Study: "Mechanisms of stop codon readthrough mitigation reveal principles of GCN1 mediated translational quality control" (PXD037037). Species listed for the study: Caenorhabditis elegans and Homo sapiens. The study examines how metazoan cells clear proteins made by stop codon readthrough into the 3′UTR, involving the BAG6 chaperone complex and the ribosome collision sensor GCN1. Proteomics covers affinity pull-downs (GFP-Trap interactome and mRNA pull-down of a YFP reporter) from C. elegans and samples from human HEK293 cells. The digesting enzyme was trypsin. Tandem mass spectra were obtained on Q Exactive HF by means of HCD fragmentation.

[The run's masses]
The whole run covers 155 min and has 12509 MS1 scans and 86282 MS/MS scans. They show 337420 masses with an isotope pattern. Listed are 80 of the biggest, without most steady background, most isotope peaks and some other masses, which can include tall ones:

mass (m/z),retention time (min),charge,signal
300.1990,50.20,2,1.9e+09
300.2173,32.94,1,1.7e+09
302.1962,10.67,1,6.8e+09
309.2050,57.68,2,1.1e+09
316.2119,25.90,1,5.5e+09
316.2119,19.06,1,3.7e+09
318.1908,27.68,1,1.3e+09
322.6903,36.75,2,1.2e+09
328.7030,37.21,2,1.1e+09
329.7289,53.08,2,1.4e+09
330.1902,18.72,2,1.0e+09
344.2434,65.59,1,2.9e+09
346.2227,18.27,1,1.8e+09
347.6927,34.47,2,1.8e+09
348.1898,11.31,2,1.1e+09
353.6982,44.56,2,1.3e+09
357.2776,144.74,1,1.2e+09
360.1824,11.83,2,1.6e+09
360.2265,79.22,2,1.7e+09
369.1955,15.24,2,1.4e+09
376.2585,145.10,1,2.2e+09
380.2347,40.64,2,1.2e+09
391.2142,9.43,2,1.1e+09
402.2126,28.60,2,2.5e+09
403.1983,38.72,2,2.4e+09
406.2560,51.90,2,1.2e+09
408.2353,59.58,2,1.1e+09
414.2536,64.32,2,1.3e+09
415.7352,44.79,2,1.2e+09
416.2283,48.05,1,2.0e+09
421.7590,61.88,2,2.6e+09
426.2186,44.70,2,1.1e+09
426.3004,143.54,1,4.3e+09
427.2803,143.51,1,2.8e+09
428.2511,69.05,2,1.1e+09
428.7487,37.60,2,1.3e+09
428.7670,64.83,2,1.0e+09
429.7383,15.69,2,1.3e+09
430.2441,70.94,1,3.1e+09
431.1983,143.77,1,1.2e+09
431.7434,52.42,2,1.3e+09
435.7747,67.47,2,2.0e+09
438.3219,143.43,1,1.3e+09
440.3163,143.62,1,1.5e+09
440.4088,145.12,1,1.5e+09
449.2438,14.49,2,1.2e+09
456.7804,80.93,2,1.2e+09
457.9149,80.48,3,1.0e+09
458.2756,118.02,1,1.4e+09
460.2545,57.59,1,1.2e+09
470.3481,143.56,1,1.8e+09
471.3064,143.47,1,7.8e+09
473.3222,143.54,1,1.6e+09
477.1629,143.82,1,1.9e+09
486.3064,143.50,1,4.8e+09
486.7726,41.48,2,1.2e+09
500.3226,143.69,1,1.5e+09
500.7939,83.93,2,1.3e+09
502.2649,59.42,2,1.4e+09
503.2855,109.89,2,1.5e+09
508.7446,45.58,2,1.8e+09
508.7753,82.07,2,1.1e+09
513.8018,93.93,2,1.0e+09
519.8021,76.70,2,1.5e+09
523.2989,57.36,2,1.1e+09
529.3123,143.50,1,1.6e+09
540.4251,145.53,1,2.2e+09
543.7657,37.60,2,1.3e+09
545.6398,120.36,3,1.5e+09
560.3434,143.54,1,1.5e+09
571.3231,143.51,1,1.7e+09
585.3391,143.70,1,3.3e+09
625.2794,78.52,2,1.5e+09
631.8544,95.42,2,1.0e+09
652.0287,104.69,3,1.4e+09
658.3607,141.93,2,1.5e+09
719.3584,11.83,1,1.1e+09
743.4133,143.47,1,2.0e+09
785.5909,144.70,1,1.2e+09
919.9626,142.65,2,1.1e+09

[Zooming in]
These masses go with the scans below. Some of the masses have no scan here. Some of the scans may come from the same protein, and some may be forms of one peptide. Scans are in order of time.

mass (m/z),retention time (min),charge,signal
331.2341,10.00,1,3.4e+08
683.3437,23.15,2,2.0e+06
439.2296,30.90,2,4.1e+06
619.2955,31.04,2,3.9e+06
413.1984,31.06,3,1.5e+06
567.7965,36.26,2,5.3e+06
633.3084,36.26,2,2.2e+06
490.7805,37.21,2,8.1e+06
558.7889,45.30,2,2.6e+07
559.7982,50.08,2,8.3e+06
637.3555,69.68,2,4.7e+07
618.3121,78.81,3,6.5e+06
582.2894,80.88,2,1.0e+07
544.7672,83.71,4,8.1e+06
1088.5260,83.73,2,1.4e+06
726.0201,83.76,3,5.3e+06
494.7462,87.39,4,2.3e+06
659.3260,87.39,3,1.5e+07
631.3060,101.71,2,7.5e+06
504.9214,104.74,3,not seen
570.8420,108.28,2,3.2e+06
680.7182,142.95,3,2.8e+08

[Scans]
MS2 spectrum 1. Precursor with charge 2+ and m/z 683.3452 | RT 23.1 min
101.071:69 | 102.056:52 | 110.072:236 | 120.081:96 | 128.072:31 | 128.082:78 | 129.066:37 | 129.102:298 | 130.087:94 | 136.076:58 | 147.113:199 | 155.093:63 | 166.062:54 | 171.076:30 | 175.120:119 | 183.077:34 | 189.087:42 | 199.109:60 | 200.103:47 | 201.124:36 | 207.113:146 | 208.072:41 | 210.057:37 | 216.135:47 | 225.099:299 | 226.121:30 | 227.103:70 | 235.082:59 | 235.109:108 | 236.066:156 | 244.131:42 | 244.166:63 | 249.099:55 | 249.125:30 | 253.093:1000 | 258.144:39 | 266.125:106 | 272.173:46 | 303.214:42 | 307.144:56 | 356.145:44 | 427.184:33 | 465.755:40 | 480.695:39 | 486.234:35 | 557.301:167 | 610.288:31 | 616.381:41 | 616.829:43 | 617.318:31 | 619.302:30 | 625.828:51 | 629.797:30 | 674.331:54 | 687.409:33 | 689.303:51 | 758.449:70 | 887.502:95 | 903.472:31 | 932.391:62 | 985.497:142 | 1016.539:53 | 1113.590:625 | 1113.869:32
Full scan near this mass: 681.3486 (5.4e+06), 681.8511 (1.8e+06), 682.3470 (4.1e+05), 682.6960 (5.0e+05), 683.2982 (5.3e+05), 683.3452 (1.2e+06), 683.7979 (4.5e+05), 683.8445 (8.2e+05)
Rank 1: DHPEEAAAIERK
Estimated probability: 99%
Source protein: Spectrin beta chain (sma-1, G5EFW3)
What each peak is: y1 (147.11); y2 (303.21); y5 (616.38); y6 (687.41); y7 (758.45); y8 (887.50); y9 (1016.54); y10 (1113.59); y10(2+) (557.30); y11(2+) (625.83); b2 (253.09); b11(2+) (610.29); y1-H2O (129.10); y1-NH3 (130.09); y11-H2O(2+) (616.83); y11-NH3(2+) (617.32); b2-H2O (235.08); a2 (225.10); precursor-H2O(2+) (674.33); internal PE-CO (199.11); internal PE (227.10); internal PEE (356.15); internal PEEA (427.18); imm E (102.06); imm H (110.07)

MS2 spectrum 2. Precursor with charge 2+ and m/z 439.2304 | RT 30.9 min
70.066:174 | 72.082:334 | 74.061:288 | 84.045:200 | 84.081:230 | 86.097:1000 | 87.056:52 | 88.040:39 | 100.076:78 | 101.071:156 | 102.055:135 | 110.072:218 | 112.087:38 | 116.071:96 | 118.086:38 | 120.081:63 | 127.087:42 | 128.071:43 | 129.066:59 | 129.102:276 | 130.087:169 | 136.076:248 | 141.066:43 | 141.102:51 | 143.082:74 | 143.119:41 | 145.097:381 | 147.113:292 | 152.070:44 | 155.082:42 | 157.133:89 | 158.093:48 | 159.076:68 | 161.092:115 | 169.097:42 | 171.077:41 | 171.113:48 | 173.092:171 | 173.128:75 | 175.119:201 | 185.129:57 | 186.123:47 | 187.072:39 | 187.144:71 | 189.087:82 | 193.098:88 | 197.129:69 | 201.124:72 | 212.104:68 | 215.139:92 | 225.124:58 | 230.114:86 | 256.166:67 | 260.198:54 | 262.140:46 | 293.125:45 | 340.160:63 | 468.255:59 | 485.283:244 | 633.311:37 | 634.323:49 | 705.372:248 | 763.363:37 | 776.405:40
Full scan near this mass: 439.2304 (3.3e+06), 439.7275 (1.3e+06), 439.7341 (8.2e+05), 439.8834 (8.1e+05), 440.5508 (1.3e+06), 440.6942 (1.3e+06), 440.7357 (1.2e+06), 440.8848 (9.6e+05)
Rank 1: TAGYPNVR
Estimated probability: 99%
Source protein: Spectrin beta chain (sma-1, G5EFW3)
What each peak is: y1 (175.12); y4 (485.28); y6 (705.37); y7 (776.41); b2 (173.09); b3 (230.11); y1-NH3 (158.09); y4-NH3 (468.26); b2-H2O (155.08); b3-H2O (212.10); a1 (74.06); a2 (145.10); imm P (70.07); imm V (72.08); imm N (87.06); imm R-NH3 (112.09); imm Y (136.08)

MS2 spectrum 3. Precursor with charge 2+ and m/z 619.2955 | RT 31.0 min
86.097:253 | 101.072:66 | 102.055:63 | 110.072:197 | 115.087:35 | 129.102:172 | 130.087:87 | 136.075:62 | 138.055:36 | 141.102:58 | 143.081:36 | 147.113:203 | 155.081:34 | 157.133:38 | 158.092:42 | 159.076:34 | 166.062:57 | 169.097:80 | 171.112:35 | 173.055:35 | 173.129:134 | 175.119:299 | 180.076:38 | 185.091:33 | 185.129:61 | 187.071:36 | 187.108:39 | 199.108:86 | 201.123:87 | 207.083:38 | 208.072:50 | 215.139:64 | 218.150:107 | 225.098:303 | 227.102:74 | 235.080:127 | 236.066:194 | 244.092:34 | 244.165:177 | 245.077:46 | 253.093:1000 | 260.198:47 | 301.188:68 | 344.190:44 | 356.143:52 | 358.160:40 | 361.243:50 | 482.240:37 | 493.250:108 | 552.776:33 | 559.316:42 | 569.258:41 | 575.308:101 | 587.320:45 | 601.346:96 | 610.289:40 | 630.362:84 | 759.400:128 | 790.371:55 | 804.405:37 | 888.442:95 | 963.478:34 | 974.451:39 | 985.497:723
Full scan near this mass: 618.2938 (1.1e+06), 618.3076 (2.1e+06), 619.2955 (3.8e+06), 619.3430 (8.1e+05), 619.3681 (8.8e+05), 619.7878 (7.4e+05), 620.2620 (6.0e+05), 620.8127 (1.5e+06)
Against scan 1, the neutral mass is about 128.10 Da lighter. Shared peaks include scan 1's b2. Shifted by that mass: that scan's y2 to 175.12 (y1 here), y6 to 559.32 (y5 here), y7 to 630.36 (y6 here), y8 to 759.40 (y7 here), y9 to 888.44 (y8 here).
Rank 1: DHPEEAAAIER
Estimated probability: 99%
Source protein: Spectrin beta chain (sma-1, G5EFW3)
What each peak is: y1 (175.12); y5 (559.32); y6 (630.36); y7 (759.40); y8 (888.44); y9 (985.50); y9(2+) (493.25); b2 (253.09); y1-NH3 (158.09); y10-H2O(2+) (552.78); b2-H2O (235.08); a2 (225.10); precursor-H2O(2+) (610.29); internal AA-CO (115.09); internal AA (143.08); internal AI-CO (157.13); internal AI (185.13); internal PE-CO (199.11); internal PE (227.10); internal PEE (356.14); internal PEEAAA (569.26); imm L/I (86.10); imm E (102.06); imm H (110.07)

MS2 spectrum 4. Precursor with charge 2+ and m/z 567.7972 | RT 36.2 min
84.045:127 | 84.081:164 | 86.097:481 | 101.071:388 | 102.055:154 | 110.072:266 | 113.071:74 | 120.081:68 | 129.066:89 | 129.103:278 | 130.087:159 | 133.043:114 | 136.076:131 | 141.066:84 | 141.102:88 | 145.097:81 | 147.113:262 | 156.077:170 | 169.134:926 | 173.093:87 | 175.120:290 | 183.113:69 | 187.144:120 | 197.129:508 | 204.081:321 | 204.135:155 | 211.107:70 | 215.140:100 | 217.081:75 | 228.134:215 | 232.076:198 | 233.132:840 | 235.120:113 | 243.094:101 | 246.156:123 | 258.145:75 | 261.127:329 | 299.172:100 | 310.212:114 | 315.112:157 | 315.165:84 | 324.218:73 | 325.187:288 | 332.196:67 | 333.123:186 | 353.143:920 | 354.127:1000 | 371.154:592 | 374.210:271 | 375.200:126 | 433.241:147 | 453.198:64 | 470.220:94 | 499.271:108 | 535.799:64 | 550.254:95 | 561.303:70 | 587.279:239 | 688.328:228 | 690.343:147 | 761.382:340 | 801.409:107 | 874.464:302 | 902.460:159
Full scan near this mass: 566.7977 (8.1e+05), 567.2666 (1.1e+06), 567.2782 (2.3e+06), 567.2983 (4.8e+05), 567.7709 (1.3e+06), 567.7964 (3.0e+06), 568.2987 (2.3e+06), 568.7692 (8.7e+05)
Rank 1: M[Oxidation]LLAEQTQGK
Estimated probability: 99%
Source protein: Spectrin beta chain (sma-1, G5EFW3)
What each peak is: y1 (147.11); y2 (204.14); y3 (332.20); y4 (433.24); y5 (561.30); y6 (690.34); y7 (761.38); y8 (874.46); b2 (261.13); b3 (374.21); y1-H2O (129.10); y1-NH3 (130.09); y3-NH3 (315.17); b2-CH4SO (197.13); b3-CH4SO (310.21); a2 (233.13); precursor-CH4SO(2+) (535.80); imm E-H2O (84.05); imm K-NH3 (84.08); imm L/I (86.10); imm Q (101.07); imm E (102.06)
Another precursor seems to contribute: C[Carbamidomethyl]ATITPDEAR (2+, m/z 567.27): y1 (175.12); b2 (232.08); y2 (246.16); b3 (333.12); y3 (375.20); y5 (587.28); y6 (688.33); y7 (801.41); y8 (902.46)

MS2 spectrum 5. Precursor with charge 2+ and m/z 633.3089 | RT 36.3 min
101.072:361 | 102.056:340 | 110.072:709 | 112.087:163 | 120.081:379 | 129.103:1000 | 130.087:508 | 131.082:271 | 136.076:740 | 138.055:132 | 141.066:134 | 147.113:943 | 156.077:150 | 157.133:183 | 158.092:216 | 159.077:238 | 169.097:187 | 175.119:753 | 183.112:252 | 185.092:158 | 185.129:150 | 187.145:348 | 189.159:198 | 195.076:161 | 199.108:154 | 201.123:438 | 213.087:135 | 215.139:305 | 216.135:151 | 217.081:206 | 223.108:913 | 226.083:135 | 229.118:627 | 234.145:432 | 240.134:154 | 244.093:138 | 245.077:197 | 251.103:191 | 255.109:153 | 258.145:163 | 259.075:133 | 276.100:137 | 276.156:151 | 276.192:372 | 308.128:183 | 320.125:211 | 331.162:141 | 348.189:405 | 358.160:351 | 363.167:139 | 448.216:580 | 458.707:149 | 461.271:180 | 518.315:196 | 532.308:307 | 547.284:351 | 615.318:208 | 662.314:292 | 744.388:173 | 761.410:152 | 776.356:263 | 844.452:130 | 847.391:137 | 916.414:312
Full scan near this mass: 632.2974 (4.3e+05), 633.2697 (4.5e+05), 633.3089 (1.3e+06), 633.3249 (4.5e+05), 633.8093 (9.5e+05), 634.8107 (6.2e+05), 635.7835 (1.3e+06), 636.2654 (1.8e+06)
Rank 1: LDEM[Oxidation]QTALNSK
Estimated probability: 99%
Source protein: Spectrin beta chain (sma-1, G5EFW3)
What each peak is: y1 (147.11); y2 (234.15); y3 (348.19); y4 (461.27); y5 (532.31); y7 (761.41); b2 (229.12); b3 (358.16); y1-H2O (129.10); y1-NH3 (130.09); y2-H2O (216.14); y3-NH3 (331.16); y5-NH3(2+) (258.15); y7-NH3 (744.39); y8-CH4SO (844.45); a2 (201.12); imm Q (101.07); imm E (102.06)

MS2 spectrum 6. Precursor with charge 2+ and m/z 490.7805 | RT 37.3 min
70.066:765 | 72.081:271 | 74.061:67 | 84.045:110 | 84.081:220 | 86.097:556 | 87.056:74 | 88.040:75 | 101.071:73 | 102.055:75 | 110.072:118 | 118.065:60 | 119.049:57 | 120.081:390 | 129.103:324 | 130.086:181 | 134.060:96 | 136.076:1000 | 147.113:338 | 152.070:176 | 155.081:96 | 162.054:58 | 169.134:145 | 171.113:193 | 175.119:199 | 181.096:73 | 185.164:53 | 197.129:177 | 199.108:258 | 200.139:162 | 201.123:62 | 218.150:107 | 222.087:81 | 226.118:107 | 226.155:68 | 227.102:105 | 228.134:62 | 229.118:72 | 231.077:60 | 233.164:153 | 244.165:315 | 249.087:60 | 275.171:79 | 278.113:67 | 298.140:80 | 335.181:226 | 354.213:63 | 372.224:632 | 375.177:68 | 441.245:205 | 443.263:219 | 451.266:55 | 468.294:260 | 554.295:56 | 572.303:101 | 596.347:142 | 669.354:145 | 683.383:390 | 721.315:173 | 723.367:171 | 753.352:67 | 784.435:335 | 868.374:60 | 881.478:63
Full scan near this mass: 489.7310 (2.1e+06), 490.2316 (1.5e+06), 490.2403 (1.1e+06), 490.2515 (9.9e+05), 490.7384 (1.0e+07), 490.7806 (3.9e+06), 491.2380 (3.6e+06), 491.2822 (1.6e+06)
Rank 1: VPTSGAPPVR
Estimated probability: 99%
Source protein: Spectrin beta chain (sma-1, G5EFW3)
What each peak is: y1 (175.12); y4 (468.29); y6 (596.35); y7 (683.38); y8 (784.44); y9 (881.48); y9(2+) (441.25); b2 (197.13); y3-NH3 (354.21); y4-NH3 (451.27); a2 (169.13); internal GAP (226.12); imm P (70.07); imm V (72.08); imm T (74.06)

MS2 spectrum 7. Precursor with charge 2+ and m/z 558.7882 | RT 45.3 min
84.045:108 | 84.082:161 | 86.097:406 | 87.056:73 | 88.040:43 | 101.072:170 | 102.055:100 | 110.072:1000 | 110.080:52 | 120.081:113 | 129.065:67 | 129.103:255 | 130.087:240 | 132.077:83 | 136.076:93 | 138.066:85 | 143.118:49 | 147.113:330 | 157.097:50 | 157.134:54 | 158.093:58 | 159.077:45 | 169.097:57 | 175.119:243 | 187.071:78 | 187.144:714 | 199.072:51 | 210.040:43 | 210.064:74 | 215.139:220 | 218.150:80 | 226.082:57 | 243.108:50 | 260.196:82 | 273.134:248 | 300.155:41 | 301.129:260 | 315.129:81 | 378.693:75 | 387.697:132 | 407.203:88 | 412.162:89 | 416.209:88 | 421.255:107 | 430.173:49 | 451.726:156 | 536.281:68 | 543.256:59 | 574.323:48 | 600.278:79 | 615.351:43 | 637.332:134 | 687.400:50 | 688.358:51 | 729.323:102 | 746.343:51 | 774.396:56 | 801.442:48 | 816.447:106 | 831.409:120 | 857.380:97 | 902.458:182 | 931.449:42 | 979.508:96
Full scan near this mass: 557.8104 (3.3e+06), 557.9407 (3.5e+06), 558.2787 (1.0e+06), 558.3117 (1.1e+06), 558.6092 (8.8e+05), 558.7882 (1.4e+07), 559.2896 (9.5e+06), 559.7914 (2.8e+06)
Rank 1: HYELGEQIK
Estimated probability: 99%
Source protein: Spectrin beta chain (sma-1, G5EFW3)
What each peak is: y1 (147.11); y2 (260.20); y5 (574.32); y6 (687.40); y7 (816.45); y8 (979.51); b2 (301.13); b3 (430.17); b4 (543.26); b5 (600.28); b6 (729.32); b7 (857.38); y1-H2O (129.10); y1-NH3 (130.09); b3-H2O (412.16); a2 (273.13); internal GE-CO (159.08); internal GE (187.07); internal ELG (300.16); internal GEQ (315.13); imm E-H2O (84.05); imm K-NH3 (84.08); imm L/I (86.10); imm Q (101.07); imm E (102.06); imm H (110.07); imm Y (136.08)

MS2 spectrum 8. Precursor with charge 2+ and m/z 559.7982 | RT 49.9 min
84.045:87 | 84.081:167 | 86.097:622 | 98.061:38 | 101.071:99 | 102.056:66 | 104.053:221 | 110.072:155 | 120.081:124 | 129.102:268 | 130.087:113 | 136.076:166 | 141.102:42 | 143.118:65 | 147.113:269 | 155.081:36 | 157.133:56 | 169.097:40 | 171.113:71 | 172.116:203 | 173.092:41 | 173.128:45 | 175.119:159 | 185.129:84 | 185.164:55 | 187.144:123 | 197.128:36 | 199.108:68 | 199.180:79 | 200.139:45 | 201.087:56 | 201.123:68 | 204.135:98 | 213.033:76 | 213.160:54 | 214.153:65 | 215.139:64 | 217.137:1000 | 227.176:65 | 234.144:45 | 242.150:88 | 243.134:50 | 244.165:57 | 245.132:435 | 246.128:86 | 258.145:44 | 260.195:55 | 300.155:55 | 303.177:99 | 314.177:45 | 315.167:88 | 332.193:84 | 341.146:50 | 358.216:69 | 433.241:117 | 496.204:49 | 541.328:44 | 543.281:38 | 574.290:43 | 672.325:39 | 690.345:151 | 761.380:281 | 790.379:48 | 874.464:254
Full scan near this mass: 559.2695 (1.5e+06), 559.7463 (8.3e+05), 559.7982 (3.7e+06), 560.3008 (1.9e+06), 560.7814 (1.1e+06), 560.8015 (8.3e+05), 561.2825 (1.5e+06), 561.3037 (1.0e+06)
Relative to scan 4, the neutral mass is about 16.00 Da lighter. The peaks in common include scan 4's y1, y2, y3, y4, y6, y7 and y8. Moved by the same mass: that scan's b2 to 245.13, b3 to 358.22.
Rank 1: MLLAEQTQGK
Estimated probability: 99%
Source protein: Spectrin beta chain (sma-1, G5EFW3)
What each peak is: y1 (147.11); y2 (204.14); y3 (332.19); y4 (433.24); y6 (690.35); y7 (761.38); y8 (874.46); b2 (245.13); b3 (358.22); y1-H2O (129.10); y1-NH3 (130.09); y3-NH3 (315.17); y6-H2O (672.33); a2 (217.14); internal LA-CO (157.13); internal AE-CO (173.09); internal LA (185.13); internal LL-CO (199.18); internal AE (201.09); internal LL (227.18); imm E-H2O (84.05); imm K-NH3 (84.08); imm L/I (86.10); imm Q (101.07); imm E (102.06); imm M (104.05)

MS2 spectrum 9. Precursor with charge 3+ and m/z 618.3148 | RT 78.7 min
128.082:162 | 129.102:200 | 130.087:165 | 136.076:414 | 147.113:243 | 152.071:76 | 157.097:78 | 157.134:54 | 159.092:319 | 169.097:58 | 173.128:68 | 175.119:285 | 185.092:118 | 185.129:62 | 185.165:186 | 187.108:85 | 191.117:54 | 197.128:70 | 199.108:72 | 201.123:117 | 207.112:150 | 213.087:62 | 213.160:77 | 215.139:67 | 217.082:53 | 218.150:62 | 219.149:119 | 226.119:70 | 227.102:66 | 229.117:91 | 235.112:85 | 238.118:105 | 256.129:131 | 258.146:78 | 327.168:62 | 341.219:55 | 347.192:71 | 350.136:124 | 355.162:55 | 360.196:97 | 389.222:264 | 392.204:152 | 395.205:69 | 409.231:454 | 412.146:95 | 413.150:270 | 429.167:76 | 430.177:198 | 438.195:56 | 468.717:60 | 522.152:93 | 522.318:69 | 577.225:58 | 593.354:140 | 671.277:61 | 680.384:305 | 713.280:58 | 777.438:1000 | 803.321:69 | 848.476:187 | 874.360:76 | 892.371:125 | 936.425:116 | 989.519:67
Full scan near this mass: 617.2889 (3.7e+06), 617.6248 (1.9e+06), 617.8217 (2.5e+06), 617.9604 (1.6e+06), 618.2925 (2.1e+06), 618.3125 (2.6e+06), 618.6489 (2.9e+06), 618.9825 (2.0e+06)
Rank 1: LVM[Oxidation]SGDDSALAPSAIPHR
Estimated probability: 99%
Source protein: Spectrin beta chain (sma-1, G5EFW3)
What each peak is: y1 (175.12); y3 (409.23); y4 (522.32); y5 (593.35); y6 (680.38); y7 (777.44); y7(2+) (389.22); y8 (848.48); b2 (213.16); b3 (360.20); b9 (892.37); y3-NH3 (392.20); b8-H2O (803.32); b9-H2O (874.36); a2 (185.17); internal PS-CO (157.10); internal AL-CO (157.13); internal AP (169.10); internal PS (185.09); internal AL (185.13); internal APS-H2O (238.12); internal APS (256.13); internal APSA (327.17)

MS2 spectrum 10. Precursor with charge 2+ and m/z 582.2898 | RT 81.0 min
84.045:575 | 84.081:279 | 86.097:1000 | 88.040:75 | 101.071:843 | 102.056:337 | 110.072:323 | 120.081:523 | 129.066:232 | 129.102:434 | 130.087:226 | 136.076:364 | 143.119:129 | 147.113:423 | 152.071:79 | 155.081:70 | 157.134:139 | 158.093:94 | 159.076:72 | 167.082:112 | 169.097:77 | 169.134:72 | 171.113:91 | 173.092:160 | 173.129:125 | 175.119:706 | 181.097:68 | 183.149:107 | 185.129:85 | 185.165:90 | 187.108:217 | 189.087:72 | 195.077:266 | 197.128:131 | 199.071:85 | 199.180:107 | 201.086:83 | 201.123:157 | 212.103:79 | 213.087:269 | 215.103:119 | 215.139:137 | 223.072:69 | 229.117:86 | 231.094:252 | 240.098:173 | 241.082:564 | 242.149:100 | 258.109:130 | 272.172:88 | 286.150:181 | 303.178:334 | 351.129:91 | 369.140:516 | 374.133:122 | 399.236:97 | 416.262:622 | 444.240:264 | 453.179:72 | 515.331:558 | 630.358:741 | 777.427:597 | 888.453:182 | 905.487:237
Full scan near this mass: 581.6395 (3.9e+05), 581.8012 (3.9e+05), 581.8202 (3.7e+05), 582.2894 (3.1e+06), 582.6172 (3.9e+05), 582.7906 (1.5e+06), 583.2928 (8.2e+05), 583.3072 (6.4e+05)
Rank 1: EEQFDVLQR
Estimated probability: 99%
Source protein: Spectrin beta chain (sma-1, G5EFW3)
What each peak is: y1 (175.12); y2 (303.18); y3 (416.26); y4 (515.33); y5 (630.36); y6 (777.43); y7 (905.49); y1-NH3 (158.09); y2-NH3 (286.15); y3-NH3 (399.24); y7-NH3 (888.45); y7-H2O(2+) (444.24); b2-H2O (241.08); b3-H2O (369.14); a1 (102.06); internal DV-CO (187.11); internal DV (215.10); internal EQ-H2O (240.10); internal LQ (242.15); internal EQ (258.11); imm E-H2O (84.05); imm L/I (86.10); imm D (88.04); imm Q (101.07); imm F (120.08)

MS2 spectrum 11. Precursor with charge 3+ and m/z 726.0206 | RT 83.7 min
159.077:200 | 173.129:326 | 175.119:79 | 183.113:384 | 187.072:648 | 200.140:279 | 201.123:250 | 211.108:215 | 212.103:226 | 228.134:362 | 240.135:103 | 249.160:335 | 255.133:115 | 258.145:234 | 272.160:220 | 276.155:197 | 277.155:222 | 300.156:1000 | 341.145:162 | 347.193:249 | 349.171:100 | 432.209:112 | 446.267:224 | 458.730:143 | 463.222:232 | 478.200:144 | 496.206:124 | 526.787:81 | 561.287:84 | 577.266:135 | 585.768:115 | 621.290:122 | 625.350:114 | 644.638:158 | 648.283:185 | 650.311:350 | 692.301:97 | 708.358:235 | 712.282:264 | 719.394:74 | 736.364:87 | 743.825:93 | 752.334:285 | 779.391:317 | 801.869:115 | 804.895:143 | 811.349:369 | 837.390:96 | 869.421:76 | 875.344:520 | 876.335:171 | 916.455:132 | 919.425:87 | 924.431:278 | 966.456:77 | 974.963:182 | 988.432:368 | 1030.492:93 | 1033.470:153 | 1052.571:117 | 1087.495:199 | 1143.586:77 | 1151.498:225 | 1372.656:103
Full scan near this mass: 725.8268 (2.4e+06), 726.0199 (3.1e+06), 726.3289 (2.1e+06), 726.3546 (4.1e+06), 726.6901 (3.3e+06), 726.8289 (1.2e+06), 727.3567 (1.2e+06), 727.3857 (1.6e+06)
Rank 1: LNPNEHVDNLNHAFDVAEK
Estimated probability: 99%
Source protein: Spectrin beta chain (sma-1, G5EFW3)
What each peak is: y2 (276.16); y3 (347.19); y4 (446.27); y5 (561.29); y6 (708.36); y7 (779.39); y8 (916.46); y8(2+) (458.73); y9 (1030.49); y10 (1143.59); y12 (1372.66); y13(2+) (736.36); y14(2+) (804.90); y15(2+) (869.42); y17(2+) (974.96); y17(3+) (650.31); b2 (228.13); b8 (919.43); b9 (1033.47); y2-H2O (258.15); y17-NH3(2+) (966.46); b2-NH3 (211.11); a2 (200.14); internal VAE (300.16); internal PNE (341.15); internal PNEHVD (692.30)

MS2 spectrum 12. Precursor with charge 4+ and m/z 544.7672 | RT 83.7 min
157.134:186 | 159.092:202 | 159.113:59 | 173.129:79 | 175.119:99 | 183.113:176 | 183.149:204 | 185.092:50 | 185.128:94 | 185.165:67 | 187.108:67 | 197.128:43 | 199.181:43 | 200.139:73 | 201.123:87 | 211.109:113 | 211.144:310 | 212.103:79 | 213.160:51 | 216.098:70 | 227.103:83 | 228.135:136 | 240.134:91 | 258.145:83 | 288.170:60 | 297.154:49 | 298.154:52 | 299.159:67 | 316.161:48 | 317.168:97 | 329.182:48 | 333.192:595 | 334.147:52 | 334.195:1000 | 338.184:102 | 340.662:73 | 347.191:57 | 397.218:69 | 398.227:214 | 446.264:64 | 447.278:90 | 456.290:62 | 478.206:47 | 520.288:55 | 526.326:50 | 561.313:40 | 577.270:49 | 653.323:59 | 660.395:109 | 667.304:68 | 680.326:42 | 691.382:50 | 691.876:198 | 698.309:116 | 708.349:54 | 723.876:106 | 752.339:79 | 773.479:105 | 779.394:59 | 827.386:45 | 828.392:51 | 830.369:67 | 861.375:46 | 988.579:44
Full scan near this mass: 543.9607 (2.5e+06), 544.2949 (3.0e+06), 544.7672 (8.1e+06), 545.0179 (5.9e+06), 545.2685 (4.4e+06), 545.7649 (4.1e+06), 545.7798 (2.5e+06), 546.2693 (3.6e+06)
Same neutral mass as scan 11, at another charge and at about the same time. Recurring here: scan 11's b2, y3, y4, y6 and y7.
Rank 1: LNPNEHVDNLNHAFDVAEK
Estimated probability: 90%
Source protein: Spectrin beta chain (sma-1, G5EFW3)
What each peak is: y3 (347.19); y4 (446.26); y6 (708.35); y7 (779.39); b2 (228.14); y2-H2O (258.15); y3-H2O (329.18); b2-NH3 (211.11); a2 (200.14)

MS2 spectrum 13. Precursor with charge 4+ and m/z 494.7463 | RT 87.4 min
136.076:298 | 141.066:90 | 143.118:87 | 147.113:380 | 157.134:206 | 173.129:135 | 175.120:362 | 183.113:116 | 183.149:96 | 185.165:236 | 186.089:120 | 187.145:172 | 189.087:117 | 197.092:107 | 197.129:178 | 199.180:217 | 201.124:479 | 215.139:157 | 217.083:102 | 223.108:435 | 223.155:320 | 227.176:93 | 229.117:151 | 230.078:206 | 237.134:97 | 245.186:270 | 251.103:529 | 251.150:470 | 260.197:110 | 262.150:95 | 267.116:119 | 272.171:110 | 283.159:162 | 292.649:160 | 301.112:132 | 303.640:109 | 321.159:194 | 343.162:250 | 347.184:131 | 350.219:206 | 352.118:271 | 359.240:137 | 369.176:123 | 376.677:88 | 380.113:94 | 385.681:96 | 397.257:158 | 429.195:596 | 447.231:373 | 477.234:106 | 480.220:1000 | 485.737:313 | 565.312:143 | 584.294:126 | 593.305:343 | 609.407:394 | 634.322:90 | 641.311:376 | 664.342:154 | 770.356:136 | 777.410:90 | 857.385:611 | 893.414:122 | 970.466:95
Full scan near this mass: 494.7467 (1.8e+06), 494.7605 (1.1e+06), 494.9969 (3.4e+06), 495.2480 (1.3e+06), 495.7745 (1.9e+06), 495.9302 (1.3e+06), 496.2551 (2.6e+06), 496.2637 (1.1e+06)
Rank 1: HINDIANDLISEGHGQSR
Estimated probability: 99%
Source protein: Spectrin beta chain (sma-1, G5EFW3)
What each peak is: y1 (175.12); y2 (262.15); y4 (447.23); y5 (584.29); y5(2+) (292.65); y6 (641.31); y6(2+) (321.16); y7 (770.36); y7(2+) (385.68); y8 (857.39); y8(2+) (429.20); y9 (970.47); y9(2+) (485.74); b2 (251.15); b4 (480.22); b5 (593.31); b6 (664.34); b8 (893.41); y7-H2O(2+) (376.68); b3-H2O (347.18); a2 (223.16); a5 (565.31); internal IS-CO (173.13); internal IS-H2O (183.11); internal AN (186.09); internal SE-CO (189.09); internal LI-CO (199.18); internal IS (201.12); internal SE (217.08); internal LI (227.18); internal DI (229.12); internal ND (230.08); internal AND (301.11); internal IND (343.16)

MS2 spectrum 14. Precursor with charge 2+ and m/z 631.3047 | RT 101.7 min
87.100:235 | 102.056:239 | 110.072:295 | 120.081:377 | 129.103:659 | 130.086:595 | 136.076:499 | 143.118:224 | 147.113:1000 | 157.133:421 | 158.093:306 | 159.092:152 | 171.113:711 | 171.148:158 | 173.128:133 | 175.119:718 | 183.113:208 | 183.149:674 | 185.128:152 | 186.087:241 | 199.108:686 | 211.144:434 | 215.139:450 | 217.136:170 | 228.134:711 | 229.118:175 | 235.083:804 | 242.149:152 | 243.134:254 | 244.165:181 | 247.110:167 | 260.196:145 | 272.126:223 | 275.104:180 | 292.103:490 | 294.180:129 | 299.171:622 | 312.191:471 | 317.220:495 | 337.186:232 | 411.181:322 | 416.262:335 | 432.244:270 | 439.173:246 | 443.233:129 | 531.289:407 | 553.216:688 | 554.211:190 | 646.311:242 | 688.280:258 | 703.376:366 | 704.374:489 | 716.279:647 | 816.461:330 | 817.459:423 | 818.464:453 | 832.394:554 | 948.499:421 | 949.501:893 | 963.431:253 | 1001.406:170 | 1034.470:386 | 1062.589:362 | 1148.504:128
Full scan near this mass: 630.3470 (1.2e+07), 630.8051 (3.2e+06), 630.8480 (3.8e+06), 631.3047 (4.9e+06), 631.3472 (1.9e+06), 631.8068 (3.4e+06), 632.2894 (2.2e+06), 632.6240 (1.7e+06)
Rank 1: INAMWDNLER
Estimated probability: 99%
Source protein: Spectrin beta chain (sma-1, G5EFW3)
What each peak is: y1 (175.12); y4 (531.29); y5 (646.31); y6 (832.39); y7 (963.43); y8 (1034.47); y9 (1148.50); b2 (228.13); b3 (299.17); y1-NH3 (158.09); imm E (102.06); imm W (159.09)
Another precursor seems to contribute: TPIMLATDVAAR (2+, m/z 629.85): b2 (199.11); b3 (312.19); y4 (416.26); b4 (443.23); y7 (703.38); y8 (816.46)

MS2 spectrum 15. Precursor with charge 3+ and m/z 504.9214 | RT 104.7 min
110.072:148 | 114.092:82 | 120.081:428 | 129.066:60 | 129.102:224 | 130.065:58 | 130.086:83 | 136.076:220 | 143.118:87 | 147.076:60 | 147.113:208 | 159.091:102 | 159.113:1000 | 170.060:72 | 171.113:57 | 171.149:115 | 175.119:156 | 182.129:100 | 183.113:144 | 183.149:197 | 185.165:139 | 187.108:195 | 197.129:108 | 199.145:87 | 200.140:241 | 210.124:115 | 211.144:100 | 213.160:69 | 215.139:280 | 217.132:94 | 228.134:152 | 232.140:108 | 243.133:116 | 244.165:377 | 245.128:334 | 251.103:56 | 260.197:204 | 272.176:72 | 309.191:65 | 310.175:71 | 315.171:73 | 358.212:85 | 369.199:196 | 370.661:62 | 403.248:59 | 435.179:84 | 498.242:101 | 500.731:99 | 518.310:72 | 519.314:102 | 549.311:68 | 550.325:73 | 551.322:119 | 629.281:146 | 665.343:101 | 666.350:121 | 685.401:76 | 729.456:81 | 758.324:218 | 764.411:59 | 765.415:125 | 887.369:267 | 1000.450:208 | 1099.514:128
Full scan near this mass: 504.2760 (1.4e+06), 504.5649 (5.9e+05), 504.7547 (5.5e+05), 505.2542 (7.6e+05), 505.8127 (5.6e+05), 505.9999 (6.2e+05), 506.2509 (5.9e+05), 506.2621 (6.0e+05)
Rank 1: SVQVVLEEMEHGR
Estimated probability: 99%
Source protein: Spectrin beta chain (sma-1, G5EFW3)
What each peak is: y1 (175.12); y2 (232.14); y3 (369.20); y4 (498.24); y5 (629.28); y6 (758.32); y7 (887.37); y8 (1000.45); y8(2+) (500.73); y9 (1099.51); b2 (187.11); y6-H2O(2+) (370.66); y7-H2O(2+) (435.18); a2 (159.11); imm H (110.07)

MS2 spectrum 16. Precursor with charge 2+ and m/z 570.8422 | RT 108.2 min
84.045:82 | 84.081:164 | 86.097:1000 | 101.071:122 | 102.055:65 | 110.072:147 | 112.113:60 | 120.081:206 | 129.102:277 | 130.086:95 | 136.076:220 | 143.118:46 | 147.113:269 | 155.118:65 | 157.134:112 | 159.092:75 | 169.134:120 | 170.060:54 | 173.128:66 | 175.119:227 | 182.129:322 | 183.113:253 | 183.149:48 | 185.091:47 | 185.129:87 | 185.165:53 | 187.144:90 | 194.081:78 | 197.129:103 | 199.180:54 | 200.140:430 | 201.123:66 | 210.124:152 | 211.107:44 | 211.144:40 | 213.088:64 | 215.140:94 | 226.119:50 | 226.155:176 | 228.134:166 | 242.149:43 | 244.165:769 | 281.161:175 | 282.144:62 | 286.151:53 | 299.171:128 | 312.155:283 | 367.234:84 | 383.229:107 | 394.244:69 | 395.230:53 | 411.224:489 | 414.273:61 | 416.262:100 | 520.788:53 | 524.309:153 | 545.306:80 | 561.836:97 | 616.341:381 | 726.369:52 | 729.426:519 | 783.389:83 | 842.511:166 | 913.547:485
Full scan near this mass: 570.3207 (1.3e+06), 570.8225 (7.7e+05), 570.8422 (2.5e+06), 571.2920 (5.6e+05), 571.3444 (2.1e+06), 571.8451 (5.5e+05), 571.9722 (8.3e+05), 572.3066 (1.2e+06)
Rank 1: QVAIIAELQR
Estimated probability: 99%
Source protein: Spectrin beta chain (sma-1, G5EFW3)
What each peak is: y1 (175.12); y3 (416.26); y4 (545.31); y5 (616.34); y6 (729.43); y7 (842.51); y8 (913.55); b2 (228.13); b3 (299.17); y2-NH3 (286.15); b2-H2O (210.12); b2-NH3 (211.11); b3-H2O (281.16); b3-NH3 (282.14); b4-H2O (394.24); b4-NH3 (395.23); a1 (101.07); a2 (200.14); precursor-H2O(2+) (561.84); internal AI-CO (157.13); internal AI (185.13); internal LQ (242.15); imm E-H2O (84.05); imm L/I (86.10); imm E (102.06)

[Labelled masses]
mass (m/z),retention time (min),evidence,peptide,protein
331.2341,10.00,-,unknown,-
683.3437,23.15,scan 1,DHPEEAAAIERK,sma-1
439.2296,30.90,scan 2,TAGYPNVR,sma-1
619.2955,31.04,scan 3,DHPEEAAAIER,sma-1
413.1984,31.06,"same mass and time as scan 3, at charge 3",DHPEEAAAIER,sma-1
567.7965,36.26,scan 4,M[Oxidation]LLAEQTQGK,sma-1
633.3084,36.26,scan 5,LDEM[Oxidation]QTALNSK,sma-1
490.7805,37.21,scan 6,VPTSGAPPVR,sma-1
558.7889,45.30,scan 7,HYELGEQIK,sma-1
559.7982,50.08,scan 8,MLLAEQTQGK,sma-1
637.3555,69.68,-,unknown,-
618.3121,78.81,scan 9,LVM[Oxidation]SGDDSALAPSAIPHR,sma-1
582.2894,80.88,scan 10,EEQFDVLQR,sma-1
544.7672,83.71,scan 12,LNPNEHVDNLNHAFDVAEK,sma-1
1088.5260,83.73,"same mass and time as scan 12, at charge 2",LNPNEHVDNLNHAFDVAEK,sma-1
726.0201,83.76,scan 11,LNPNEHVDNLNHAFDVAEK,sma-1
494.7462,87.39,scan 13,HINDIANDLISEGHGQSR,sma-1
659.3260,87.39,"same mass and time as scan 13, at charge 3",HINDIANDLISEGHGQSR,sma-1
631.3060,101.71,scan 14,INAMWDNLER,sma-1
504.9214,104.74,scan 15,SVQVVLEEMEHGR,sma-1
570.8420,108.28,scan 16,QVAIIAELQR,sma-1
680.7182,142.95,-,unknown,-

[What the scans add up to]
- Scans 1, 2, 3, 4, 5, 6, 7, 8, 9, 10, 11, 12, 13, 14, 15 and 16: 14 peptides of Spectrin beta chain (sma-1, G5EFW3). These scans cover residues 113-122, 288-295, 326-344, 508-517, 541-553, 700-708, 1094-1111, 1120-1129, 1202-1213, 1232-1241, 1281-1289, 1472-1489 and 1573-1583 of its 4166 residues.